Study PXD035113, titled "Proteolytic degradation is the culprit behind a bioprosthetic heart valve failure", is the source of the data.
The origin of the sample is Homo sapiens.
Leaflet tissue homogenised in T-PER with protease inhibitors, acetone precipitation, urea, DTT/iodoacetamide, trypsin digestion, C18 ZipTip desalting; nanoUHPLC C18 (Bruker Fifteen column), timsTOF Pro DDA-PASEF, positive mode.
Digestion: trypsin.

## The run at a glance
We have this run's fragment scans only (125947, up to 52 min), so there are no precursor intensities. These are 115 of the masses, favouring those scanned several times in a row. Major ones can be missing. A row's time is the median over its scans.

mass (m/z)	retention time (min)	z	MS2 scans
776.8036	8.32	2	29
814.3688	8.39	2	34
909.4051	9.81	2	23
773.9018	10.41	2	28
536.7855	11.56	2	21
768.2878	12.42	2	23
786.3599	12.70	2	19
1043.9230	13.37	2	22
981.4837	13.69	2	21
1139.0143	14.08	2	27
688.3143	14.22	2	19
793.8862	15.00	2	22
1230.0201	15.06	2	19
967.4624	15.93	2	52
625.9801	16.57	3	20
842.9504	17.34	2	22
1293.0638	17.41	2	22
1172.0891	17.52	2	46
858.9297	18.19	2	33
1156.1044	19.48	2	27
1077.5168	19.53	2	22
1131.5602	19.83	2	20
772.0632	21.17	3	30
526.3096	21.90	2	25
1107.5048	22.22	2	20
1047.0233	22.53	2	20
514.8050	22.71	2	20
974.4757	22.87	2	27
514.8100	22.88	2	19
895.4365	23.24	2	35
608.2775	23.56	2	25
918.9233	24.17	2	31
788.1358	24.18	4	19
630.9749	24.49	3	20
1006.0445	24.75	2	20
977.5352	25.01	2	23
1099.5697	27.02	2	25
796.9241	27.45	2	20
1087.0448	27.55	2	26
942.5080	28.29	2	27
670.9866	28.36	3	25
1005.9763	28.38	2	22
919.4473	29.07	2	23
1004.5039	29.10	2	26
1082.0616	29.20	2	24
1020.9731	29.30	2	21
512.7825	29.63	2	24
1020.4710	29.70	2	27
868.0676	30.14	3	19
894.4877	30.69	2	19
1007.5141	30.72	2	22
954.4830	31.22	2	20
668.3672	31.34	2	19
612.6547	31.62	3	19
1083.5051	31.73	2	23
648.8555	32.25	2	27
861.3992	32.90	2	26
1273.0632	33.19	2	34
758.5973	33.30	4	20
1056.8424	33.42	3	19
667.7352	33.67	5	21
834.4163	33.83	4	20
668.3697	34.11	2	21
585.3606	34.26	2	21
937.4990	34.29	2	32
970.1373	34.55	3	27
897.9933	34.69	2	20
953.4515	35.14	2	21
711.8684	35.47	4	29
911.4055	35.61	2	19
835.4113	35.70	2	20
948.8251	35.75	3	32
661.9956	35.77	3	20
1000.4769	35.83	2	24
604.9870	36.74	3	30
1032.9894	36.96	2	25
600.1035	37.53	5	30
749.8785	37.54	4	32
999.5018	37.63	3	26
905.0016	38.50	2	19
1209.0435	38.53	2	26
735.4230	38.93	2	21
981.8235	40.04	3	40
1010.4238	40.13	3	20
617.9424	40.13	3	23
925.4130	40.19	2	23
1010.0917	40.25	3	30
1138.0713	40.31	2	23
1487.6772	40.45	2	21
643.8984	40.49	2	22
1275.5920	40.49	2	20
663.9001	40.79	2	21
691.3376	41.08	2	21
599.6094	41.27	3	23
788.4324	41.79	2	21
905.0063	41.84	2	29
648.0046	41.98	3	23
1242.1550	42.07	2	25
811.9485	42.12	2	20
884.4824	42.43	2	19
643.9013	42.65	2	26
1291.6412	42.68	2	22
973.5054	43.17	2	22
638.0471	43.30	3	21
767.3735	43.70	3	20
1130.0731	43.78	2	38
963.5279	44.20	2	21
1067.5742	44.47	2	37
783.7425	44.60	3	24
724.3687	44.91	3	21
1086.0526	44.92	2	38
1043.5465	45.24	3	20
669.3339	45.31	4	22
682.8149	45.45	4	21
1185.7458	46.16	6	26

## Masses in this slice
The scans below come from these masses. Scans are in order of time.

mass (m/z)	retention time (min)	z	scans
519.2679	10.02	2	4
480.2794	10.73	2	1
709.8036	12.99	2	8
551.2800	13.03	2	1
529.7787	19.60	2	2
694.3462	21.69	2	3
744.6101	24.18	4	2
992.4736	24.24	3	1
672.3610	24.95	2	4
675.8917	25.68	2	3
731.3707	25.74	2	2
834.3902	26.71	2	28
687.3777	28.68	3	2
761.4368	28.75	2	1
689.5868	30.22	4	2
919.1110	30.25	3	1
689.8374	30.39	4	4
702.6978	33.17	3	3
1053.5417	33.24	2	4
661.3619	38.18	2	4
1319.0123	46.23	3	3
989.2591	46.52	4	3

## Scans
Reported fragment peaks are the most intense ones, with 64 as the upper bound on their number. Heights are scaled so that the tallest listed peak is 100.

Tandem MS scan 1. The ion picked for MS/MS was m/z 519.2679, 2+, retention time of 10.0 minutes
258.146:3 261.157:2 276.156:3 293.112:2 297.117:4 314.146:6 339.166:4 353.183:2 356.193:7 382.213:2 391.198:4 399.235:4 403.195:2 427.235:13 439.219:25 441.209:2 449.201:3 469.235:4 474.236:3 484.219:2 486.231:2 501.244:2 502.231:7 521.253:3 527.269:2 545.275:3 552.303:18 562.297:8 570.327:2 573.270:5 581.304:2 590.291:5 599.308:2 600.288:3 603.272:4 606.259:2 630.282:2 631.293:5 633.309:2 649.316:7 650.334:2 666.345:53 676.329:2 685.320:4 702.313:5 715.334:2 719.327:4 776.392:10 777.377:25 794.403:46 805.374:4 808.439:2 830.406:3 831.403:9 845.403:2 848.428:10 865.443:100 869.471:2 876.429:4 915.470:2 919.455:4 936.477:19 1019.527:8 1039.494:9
Proposed peptide: TAAQNLYEK - 99%
Ions assigned: [(258.146, "y_2-H2O"), (276.156, "y_2"), (293.112, "internal YE"), (314.146, "internal AQN"), (356.193, "internal QNL"), (391.198, "internal NLY"), (439.219, "y_3"), (486.231, "b_5"), (552.303, "y_4"), (581.304, "b_6-H2O"), (649.316, "y_5-NH3"), (666.345, "y_5"), (776.392, "y_6-H2O"), (777.377, "y_6-NH3"), (794.403, "y_6"), (865.443, "y_7"), (919.455, "y_8-NH3"), (936.477, "y_8")]

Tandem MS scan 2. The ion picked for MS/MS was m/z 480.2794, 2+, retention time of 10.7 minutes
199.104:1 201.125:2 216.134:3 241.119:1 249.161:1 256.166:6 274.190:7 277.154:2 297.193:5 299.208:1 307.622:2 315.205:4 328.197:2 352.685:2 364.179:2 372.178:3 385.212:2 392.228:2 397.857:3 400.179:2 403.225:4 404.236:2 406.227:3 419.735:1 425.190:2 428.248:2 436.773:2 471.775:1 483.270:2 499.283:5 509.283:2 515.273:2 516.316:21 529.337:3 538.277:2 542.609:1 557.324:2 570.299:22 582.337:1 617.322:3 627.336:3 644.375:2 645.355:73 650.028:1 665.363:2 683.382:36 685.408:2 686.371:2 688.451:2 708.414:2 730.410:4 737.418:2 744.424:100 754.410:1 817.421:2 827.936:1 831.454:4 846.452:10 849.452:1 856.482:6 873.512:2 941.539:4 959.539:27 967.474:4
Proposed peptide: SKVELEVR - 99%
Ions assigned: [(199.104, "b_2-NH3"), (216.134, "b_2"), (274.190, "y_2"), (297.193, "b_3-H2O"), (315.205, "b_3"), (372.178, "internal ELE"), (385.212, "y_3-H2O"), (403.225, "y_3"), (428.248, "y_7-NH3^2"), (471.775, "parent-NH3^2"), (499.283, "y_4-NH3"), (516.316, "y_4"), (529.337, "a_5"), (557.324, "b_5"), (627.336, "y_5-H2O"), (645.355, "y_5"), (686.371, "b_6"), (744.424, "y_6")]

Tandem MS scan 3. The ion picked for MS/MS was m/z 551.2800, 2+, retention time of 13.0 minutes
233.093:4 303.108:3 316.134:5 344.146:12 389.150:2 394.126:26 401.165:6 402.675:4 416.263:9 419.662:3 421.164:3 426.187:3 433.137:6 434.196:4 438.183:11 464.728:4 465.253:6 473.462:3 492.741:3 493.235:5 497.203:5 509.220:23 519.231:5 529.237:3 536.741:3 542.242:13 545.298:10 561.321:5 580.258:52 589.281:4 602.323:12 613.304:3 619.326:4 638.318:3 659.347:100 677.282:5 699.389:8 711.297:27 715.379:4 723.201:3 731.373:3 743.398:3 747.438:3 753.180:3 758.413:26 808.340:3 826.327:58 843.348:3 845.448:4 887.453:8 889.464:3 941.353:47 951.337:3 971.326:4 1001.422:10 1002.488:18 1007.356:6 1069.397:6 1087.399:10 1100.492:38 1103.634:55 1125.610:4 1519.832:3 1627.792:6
Proposed peptide: VDEVGGEALGR - 99%
Ions assigned: [(344.146, "b_3"), (401.165, "internal DEVG"), (416.263, "y_4"), (492.741, "y_10-H2O^2"), (493.235, "y_10-NH3^2"), (545.298, "y_5"), (602.323, "y_6"), (659.347, "y_7"), (758.413, "y_8"), (887.453, "y_9"), (1002.488, "y_10")]

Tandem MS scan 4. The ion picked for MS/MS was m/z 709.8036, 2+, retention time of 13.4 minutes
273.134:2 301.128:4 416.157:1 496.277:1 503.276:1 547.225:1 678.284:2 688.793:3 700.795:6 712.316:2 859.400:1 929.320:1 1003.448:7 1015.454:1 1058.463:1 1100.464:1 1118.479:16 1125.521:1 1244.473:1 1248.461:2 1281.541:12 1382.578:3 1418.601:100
Proposed peptide: HYDGSYSTFGER - 90%
Ions assigned: [(273.134, "a_2"), (301.128, "b_2"), (416.157, "b_3"), (700.795, "parent-H2O^2"), (859.400, "y_7"), (1003.448, "y_9"), (1100.464, "y_10-H2O"), (1118.479, "y_10"), (1244.473, "b_11"), (1281.541, "y_11"), (1418.601, "parent")]

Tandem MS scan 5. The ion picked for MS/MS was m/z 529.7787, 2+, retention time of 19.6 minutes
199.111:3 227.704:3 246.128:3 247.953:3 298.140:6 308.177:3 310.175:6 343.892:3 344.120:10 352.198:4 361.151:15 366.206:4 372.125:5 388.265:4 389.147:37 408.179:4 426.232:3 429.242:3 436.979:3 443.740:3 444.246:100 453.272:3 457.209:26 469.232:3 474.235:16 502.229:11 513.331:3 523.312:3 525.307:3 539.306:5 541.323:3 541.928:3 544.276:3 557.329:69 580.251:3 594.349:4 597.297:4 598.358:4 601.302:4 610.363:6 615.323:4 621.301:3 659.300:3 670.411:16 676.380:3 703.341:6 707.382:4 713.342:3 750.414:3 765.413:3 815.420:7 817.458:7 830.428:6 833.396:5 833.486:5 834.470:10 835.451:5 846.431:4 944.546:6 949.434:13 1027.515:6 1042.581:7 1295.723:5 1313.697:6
Proposed peptide: (-18.01)-ENYLLPEAK - 60%; or something unlisted - 40%
Ions assigned: [(298.140, "internal PEA"), (361.151, "a_3"), (372.125, "b_3-NH3"), (389.147, "b_3"), (426.232, "y_4-H2O"), (444.246, "y_4"), (453.272, "internal LLPE"), (474.235, "a_4"), (502.229, "b_4"), (557.329, "y_5"), (597.297, "b_5-H2O"), (615.323, "b_5"), (670.411, "y_6"), (833.486, "y_7")]

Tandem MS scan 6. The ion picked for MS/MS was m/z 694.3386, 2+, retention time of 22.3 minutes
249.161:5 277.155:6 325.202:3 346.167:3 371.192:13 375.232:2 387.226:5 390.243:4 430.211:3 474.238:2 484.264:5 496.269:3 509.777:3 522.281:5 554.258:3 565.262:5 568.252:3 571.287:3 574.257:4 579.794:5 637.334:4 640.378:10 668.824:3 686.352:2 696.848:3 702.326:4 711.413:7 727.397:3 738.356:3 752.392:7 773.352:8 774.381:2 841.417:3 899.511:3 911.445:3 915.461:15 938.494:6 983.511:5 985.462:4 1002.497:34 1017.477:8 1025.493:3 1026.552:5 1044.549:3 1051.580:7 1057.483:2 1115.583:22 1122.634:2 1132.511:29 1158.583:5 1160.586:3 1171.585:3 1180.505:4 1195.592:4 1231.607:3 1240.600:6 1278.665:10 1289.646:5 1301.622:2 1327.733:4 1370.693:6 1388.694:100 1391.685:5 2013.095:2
Proposed peptide: (+57.02)-VVDLMAHMASKE - 70%; or something unlisted - 30%
Ions assigned: [(346.167, "y_3-NH3"), (371.192, "b_3"), (565.262, "y_5"), (686.352, "b_6"), (702.326, "y_6"), (773.352, "y_7"), (1017.477, "y_9"), (1025.493, "b_9"), (1132.511, "y_10"), (1240.600, "b_11")]

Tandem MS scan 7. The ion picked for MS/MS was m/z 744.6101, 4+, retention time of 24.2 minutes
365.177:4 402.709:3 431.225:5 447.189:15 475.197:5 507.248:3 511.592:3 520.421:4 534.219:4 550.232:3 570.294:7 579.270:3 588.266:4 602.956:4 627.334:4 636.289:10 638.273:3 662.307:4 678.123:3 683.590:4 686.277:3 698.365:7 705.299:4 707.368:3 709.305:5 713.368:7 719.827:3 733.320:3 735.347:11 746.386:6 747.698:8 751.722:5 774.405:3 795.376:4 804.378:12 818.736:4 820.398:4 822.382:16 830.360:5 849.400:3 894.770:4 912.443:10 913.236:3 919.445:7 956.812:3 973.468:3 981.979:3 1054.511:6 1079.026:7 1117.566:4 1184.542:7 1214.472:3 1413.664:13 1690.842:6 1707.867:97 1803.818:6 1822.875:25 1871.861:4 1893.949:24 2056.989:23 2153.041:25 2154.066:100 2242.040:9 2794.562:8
Proposed peptide: FLC(+57.02)TGGVSPYADPNTC(+57.02)RGDSGGPLIVHK - 90%
Ions assigned: [(447.189, "internal PYAD"), (579.270, "b_5"), (636.289, "b_6"), (698.365, "y_13^2"), (735.347, "b_7"), (747.698, "y_21^3"), (804.378, "b_8-H2O"), (818.736, "y_24^3"), (822.382, "b_8"), (919.445, "b_9"), (1690.842, "y_16-NH3"), (1707.867, "y_16"), (1822.875, "y_17"), (1893.949, "y_18"), (2056.989, "y_19"), (2154.066, "y_20")]

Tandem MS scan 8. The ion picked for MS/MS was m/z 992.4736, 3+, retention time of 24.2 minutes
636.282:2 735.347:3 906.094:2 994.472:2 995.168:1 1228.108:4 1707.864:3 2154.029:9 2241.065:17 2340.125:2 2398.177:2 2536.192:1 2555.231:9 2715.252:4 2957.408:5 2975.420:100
Same neutral mass as scan 7, in a different charge state and at about the same time. The peaks in common include that scan's b_6, b_7, y_16 and y_20.
Proposed peptide: FLC(+57.02)TGGVSPYADPNTC(+57.02)RGDSGGPLIVHK - 60%; or something unlisted - 40%
Ions assigned: [(636.282, "b_6"), (735.347, "b_7"), (1707.864, "y_16"), (2154.029, "y_20"), (2241.065, "y_21"), (2340.125, "y_22"), (2555.231, "y_25"), (2715.252, "y_26"), (2975.420, "parent")]

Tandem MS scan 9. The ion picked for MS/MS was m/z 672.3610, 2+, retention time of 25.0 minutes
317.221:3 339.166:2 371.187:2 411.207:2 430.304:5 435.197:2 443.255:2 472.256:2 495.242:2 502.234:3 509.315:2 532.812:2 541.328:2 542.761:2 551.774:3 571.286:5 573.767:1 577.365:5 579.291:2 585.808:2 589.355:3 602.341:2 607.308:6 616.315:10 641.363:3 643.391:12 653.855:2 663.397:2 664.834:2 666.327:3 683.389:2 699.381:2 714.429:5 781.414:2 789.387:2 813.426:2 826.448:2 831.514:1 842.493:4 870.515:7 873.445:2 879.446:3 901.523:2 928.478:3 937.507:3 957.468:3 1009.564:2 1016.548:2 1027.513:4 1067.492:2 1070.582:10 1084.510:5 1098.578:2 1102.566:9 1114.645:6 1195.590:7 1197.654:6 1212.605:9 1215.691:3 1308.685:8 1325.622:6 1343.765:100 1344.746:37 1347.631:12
Proposed peptide: IQEMQHFLGLK - 99%
Ions assigned: [(317.221, "y_3"), (371.187, "b_3"), (430.304, "y_4"), (502.234, "b_4"), (542.761, "b_9^2"), (577.365, "y_5"), (607.308, "y_10-NH3^2"), (714.429, "y_6"), (842.493, "y_7"), (1027.513, "b_8"), (1067.492, "b_9-NH3"), (1084.510, "b_9"), (1102.566, "y_9"), (1212.605, "y_10-H2O")]

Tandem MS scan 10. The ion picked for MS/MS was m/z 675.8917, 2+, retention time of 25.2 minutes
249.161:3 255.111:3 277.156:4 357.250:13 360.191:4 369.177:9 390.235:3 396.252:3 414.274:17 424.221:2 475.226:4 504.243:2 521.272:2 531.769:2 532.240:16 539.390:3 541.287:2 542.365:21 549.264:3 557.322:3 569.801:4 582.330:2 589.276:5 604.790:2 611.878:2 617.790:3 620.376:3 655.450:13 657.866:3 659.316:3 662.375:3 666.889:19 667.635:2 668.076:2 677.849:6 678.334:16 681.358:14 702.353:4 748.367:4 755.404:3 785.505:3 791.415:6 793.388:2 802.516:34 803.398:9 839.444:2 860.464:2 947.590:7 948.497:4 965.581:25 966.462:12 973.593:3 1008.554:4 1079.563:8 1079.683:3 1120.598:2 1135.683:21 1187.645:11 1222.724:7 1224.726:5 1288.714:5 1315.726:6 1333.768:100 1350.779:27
Proposed peptide: no peptide assigned

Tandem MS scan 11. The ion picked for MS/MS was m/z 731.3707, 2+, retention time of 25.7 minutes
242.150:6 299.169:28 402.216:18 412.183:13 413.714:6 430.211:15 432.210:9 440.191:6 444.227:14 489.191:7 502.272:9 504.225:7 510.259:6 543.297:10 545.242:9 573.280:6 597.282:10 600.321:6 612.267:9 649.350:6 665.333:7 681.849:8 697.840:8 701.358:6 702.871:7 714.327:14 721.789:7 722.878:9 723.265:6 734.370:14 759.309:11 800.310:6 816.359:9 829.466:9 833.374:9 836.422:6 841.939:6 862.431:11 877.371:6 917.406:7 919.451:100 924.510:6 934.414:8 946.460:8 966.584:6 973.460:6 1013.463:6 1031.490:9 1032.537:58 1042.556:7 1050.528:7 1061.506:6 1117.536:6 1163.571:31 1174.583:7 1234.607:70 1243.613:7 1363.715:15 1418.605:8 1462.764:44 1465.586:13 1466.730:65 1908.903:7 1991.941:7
Proposed peptide: VQAMLGQSTEELR - 99%
Ions assigned: [(299.169, "b_3"), (402.216, "a_4"), (430.211, "b_4"), (444.227, "internal QAML"), (543.297, "b_5"), (573.280, "y_10-H2O^2"), (600.321, "b_6"), (681.849, "y_12^2"), (734.370, "y_6"), (862.431, "y_7"), (919.451, "y_8"), (1032.537, "y_9"), (1163.571, "y_10"), (1234.607, "y_11")]

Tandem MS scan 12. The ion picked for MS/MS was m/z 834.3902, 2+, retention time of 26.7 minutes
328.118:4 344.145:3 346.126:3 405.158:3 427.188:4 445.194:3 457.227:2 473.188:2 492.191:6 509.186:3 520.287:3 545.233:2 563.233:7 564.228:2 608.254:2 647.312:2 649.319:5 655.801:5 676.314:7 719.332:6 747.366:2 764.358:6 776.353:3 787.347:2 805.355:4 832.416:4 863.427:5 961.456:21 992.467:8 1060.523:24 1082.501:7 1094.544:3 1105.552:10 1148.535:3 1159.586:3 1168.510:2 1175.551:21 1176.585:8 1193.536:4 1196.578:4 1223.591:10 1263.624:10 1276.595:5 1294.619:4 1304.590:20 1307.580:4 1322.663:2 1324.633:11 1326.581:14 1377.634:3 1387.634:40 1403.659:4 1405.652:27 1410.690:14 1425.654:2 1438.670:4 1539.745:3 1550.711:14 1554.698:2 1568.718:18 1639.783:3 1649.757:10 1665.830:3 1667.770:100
Proposed peptide: no reliable match

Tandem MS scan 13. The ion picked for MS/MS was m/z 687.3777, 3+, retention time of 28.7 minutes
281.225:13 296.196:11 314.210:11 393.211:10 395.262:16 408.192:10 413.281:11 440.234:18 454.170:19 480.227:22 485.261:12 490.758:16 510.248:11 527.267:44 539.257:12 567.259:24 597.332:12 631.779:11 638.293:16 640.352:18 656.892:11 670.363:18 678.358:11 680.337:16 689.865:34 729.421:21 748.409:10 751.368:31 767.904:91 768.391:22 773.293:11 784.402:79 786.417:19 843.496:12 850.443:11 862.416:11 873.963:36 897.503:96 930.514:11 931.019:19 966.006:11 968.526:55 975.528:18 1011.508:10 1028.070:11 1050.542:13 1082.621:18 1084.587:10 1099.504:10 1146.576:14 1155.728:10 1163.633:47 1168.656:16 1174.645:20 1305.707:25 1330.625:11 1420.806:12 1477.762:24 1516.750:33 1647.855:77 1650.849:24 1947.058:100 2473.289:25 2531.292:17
Proposed peptide: ISLVLGGDHSLAIGSISGHAR - 99%
Ions assigned: [(296.196, "b_3-H2O"), (314.210, "b_3"), (395.262, "b_4-H2O"), (413.281, "b_4"), (440.234, "y_4"), (510.248, "y_5-NH3"), (527.267, "y_5"), (640.352, "y_6"), (767.904, "y_16^2"), (784.402, "y_8"), (873.963, "y_18^2"), (897.503, "y_9"), (930.514, "y_19^2"), (931.019, "y_19^2 iso1"), (968.526, "y_10"), (1163.633, "b_12"), (1168.656, "y_12"), (1305.707, "y_13"), (1420.806, "b_15"), (1477.762, "y_15"), (1516.750, "y_16-H2O"), (1647.855, "y_17"), (1947.058, "y_20")]

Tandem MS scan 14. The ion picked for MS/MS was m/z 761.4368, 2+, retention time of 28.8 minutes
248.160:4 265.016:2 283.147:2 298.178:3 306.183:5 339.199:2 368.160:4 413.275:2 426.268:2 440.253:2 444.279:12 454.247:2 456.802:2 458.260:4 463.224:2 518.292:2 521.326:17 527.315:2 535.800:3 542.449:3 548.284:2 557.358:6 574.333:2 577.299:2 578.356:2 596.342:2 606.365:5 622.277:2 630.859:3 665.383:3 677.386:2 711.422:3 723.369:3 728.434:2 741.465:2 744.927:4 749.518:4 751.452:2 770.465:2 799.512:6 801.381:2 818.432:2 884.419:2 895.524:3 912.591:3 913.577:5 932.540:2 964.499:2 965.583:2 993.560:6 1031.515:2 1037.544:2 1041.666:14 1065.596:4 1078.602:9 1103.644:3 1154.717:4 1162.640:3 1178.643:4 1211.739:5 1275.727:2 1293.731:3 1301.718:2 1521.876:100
Proposed peptide: FYGLEINKLPVTK - 99%
Ions assigned: [(248.160, "y_2"), (283.147, "a_2"), (298.178, "internal PVT"), (368.160, "b_3"), (426.268, "y_4-H2O"), (444.279, "y_4"), (456.802, "y_8^2"), (521.326, "y_9^2"), (557.358, "y_5"), (606.365, "y_11^2"), (723.369, "b_6"), (799.512, "y_7"), (912.591, "y_8"), (1078.602, "b_9"), (1154.717, "y_10"), (1211.739, "y_11"), (1521.876, "parent")]

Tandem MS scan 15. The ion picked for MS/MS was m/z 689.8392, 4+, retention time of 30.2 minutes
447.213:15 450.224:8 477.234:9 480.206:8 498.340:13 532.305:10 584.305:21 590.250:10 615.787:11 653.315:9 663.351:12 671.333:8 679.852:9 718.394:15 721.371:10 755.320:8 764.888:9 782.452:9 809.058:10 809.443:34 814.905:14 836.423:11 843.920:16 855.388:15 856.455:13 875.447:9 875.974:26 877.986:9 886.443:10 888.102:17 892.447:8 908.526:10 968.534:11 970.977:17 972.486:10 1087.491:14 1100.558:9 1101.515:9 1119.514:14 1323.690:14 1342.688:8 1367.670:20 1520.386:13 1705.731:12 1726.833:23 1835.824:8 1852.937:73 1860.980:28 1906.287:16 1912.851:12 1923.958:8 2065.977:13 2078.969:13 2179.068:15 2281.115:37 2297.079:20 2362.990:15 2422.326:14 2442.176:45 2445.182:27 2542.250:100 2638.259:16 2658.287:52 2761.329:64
Proposed peptide: VDVYTTHSPAGTSVQNMLHWSQAVK - 90%
Ions assigned: [(477.234, "b_4"), (532.305, "y_5"), (671.333, "y_11^2"), (718.394, "y_6"), (814.905, "y_14^2"), (886.443, "y_24^3"), (968.534, "y_8"), (970.977, "y_18^2"), (1923.958, "y_18-NH3"), (2179.068, "y_20"), (2542.250, "y_23")]

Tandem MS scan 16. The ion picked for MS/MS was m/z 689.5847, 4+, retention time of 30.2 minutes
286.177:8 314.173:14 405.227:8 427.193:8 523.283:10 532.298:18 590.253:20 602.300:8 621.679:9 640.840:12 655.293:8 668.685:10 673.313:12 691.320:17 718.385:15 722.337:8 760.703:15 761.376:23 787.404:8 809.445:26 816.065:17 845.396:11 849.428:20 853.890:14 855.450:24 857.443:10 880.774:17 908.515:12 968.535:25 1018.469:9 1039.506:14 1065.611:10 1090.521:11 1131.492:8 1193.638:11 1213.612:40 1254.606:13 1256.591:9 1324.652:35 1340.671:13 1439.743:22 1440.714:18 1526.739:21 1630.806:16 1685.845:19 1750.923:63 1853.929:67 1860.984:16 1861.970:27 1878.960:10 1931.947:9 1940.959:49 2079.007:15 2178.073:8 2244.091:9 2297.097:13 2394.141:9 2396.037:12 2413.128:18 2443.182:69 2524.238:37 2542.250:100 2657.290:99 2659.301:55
Proposed peptide: VDVYTTHSP(+15.99)AGTSVQ(-17.03)NMLHWSQAVK - 25%; or VDVYTTH(+15.99)SPAGTSVQ(-17.03)NMLHWSQAVK - 15%; or something unlisted - 60%
Too few site-determining ions to place the modification firmly.
Ions assigned for the leading candidate: [(286.177, "a_3"), (314.173, "b_3"), (718.385, "y_6"), (855.450, "y_7"), (968.535, "y_8"), (1213.612, "y_10"), (1324.652, "y_11"), (2178.073, "y_20"), (2524.238, "y_23-NH3")]

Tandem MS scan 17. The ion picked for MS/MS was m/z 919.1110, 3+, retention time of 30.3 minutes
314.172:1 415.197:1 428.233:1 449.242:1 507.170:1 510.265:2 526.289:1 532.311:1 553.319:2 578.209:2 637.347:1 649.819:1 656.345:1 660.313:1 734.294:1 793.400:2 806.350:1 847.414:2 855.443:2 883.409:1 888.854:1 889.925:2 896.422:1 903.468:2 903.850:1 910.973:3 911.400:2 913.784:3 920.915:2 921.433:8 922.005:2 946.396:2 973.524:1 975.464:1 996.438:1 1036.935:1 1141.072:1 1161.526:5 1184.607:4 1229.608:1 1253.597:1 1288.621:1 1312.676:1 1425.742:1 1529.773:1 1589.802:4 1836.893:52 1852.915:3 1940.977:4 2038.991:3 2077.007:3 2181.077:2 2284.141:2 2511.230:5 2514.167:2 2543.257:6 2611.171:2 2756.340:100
Proposed peptide: VDVYTTHSPAGTSVQ(-17.03)NM(+15.99)LHWSQAVK - 30%; or something unlisted - 70%
Ions assigned: [(314.172, "b_3"), (428.233, "y_7^2"), (532.311, "y_5"), (855.443, "y_7"), (1229.608, "y_10"), (1836.893, "b_18-CH4SO"), (1852.915, "y_17"), (2077.007, "y_19")]

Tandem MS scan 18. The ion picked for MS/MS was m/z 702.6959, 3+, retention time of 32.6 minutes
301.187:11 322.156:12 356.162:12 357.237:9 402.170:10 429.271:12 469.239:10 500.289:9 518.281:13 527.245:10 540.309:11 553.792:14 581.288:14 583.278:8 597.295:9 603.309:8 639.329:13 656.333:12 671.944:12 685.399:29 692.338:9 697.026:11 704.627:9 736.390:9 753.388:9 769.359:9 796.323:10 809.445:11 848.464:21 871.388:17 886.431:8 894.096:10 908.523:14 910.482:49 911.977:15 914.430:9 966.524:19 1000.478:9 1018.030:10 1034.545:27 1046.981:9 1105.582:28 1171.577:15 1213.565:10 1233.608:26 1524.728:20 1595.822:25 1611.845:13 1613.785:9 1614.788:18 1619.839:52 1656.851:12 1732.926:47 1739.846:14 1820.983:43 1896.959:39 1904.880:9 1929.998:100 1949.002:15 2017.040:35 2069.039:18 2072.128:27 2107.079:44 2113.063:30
Proposed peptide: ASQSINTWLAWYQQKPGK - 99%
Ions assigned: [(301.187, "y_3"), (356.162, "b_4-H2O"), (469.239, "b_5-H2O"), (540.309, "y_5-NH3"), (583.278, "b_6-H2O"), (685.399, "y_6"), (697.026, "parent-NH3^3"), (848.464, "y_7"), (871.388, "b_8-NH3"), (910.482, "y_15^2"), (1018.030, "y_17^2"), (1034.545, "y_8"), (1105.582, "y_9"), (1619.839, "y_13"), (1732.926, "y_14"), (1929.998, "y_16-H2O"), (2017.040, "y_17-H2O")]

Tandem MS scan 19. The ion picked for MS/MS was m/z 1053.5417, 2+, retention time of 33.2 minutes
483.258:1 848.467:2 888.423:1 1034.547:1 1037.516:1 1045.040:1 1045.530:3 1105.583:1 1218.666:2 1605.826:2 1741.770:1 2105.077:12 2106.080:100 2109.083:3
The same neutral mass as scan 18, at another charge. Shared peaks include scan 18's y_7, y_8 and y_9.
Proposed peptide: ASQSINTWLAWYQQKPGK - 60%; or something unlisted - 40%
Ions assigned: [(848.467, "y_7"), (888.423, "b_8"), (1034.547, "y_8"), (1045.040, "parent-NH3^2"), (1105.583, "y_9"), (1218.666, "y_10"), (2106.080, "parent")]

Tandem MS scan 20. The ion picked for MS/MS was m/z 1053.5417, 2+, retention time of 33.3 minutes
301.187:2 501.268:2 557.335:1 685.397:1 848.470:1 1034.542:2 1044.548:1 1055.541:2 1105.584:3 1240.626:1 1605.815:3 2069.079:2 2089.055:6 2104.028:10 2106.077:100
The same neutral mass as scan 18, at another charge. Shared peaks include scan 18's y_3, y_6, y_7, y_8 and y_9.
Proposed peptide: ASQSINTWLAWYQQKPGK - 90%
Ions assigned: [(301.187, "y_3"), (557.335, "y_5"), (685.397, "y_6"), (848.470, "y_7"), (1034.542, "y_8"), (1044.548, "parent-H2O^2"), (1105.584, "y_9"), (1240.626, "b_11-H2O"), (2106.077, "parent")]

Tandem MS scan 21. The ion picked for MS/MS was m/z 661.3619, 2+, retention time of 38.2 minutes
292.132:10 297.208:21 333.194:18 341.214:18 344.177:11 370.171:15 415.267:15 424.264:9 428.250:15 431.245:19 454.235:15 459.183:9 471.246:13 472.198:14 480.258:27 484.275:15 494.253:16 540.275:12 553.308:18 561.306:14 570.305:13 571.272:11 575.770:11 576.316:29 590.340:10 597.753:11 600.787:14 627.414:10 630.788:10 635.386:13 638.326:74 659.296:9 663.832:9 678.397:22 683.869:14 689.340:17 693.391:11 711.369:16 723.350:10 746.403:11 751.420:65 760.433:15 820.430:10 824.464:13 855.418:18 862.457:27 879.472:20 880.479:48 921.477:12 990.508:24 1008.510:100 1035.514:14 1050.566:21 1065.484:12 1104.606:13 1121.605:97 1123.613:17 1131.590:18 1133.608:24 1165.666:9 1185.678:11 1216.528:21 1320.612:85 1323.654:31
Proposed peptide: VTLEQISAFWK - 99%
Ions assigned: [(333.194, "y_2"), (480.258, "y_3"), (484.275, "internal LEQI"), (553.308, "b_5-H2O"), (561.306, "y_9^2"), (638.326, "y_5"), (751.420, "y_6"), (824.464, "b_8-H2O"), (862.457, "y_7-NH3"), (879.472, "y_7"), (990.508, "y_8-H2O"), (1008.510, "y_8"), (1121.605, "y_9")]

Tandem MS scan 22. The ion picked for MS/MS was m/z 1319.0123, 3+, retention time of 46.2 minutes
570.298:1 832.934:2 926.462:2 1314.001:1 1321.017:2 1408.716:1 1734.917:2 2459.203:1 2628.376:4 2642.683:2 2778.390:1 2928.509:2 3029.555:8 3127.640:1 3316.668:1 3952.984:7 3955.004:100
Proposed peptide: AIAANEADAVTLDAGLVYDAYLAPNNLKPVVAEFYGSK via the M+1 peak - 20%; or AIAANEADAVTLDAGLVYDAYLAPNN(+0.98)LKPVVAEFYGSK - 15%; or AIAANEADAVTLDAGLVYDAYLAPN(+0.98)NLKPVVAEFYGSK - 15%; or something unlisted - 50%
Ions assigned for the leading candidate: [(570.298, "b_6"), (926.462, "b_10"), (2628.376, "y_24"), (3127.640, "y_29")]

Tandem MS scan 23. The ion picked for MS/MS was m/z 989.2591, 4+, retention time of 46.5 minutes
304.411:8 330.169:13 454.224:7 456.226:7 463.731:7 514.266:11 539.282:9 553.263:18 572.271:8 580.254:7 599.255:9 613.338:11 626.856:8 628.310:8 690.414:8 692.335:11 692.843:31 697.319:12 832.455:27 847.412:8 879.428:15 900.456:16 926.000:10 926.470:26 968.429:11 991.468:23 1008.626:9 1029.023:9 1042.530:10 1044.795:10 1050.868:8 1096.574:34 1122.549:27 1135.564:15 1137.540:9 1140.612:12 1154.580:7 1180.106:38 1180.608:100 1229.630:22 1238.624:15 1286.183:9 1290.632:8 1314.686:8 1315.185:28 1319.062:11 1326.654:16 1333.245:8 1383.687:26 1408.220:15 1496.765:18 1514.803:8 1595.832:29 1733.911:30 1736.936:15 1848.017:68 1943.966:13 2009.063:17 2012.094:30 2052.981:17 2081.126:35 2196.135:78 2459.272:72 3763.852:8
Proposed peptide: AIAANEADAVTLDAGLVYDAYLAPNNLKPVVAEFYGSK - 90%
Ions assigned: [(330.169, "internal TLD"), (454.224, "y_4"), (553.263, "b_6-NH3"), (900.456, "y_8"), (926.470, "b_10"), (1096.574, "y_10"), (1140.612, "b_12"), (1180.106, "y_21^2"), (1180.608, "y_21^2 iso1"), (1229.630, "y_22^2"), (1286.183, "y_23^2"), (1314.686, "y_24^2"), (1326.654, "b_14"), (1383.687, "b_15"), (1496.765, "b_16"), (1514.803, "y_28^2"), (1595.832, "b_17"), (1733.911, "y_16"), (2081.126, "y_19"), (2196.135, "y_20")]

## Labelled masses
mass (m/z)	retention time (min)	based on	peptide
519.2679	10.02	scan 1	TAAQNLYEK
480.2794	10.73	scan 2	SKVELEVR
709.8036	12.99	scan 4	HYDGSYSTFGER
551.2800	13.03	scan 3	VDEVGGEALGR
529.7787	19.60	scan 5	(-18.01)-ENYLLPEAK (uncertain)
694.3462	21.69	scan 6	(+57.02)-VVDLMAHMASKE (uncertain)
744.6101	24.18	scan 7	FLC(+57.02)TGGVSPYADPNTC(+57.02)RGDSGGPLIVHK
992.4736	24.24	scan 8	FLC(+57.02)TGGVSPYADPNTC(+57.02)RGDSGGPLIVHK (uncertain)
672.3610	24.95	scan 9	IQEMQHFLGLK
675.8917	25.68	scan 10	unassigned
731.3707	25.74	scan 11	VQAMLGQSTEELR
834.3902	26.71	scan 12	unassigned
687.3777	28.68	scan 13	ISLVLGGDHSLAIGSISGHAR
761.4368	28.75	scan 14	FYGLEINKLPVTK
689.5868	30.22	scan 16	VDVYTTHSP(+15.99)AGTSVQ(-17.03)NMLHWSQAVK (only a guess)
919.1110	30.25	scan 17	VDVYTTHSPAGTSVQ(-17.03)NM(+15.99)LHWSQAVK (only a guess)
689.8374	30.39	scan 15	VDVYTTHSPAGTSVQNMLHWSQAVK
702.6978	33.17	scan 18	ASQSINTWLAWYQQKPGK
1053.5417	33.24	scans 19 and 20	ASQSINTWLAWYQQKPGK
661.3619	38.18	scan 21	VTLEQISAFWK
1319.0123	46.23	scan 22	AIAANEADAVTLDAGLVYDAYLAPNNLKPVVAEFYGSK via the M+1 peak (only a guess)
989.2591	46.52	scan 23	AIAANEADAVTLDAGLVYDAYLAPNNLKPVVAEFYGSK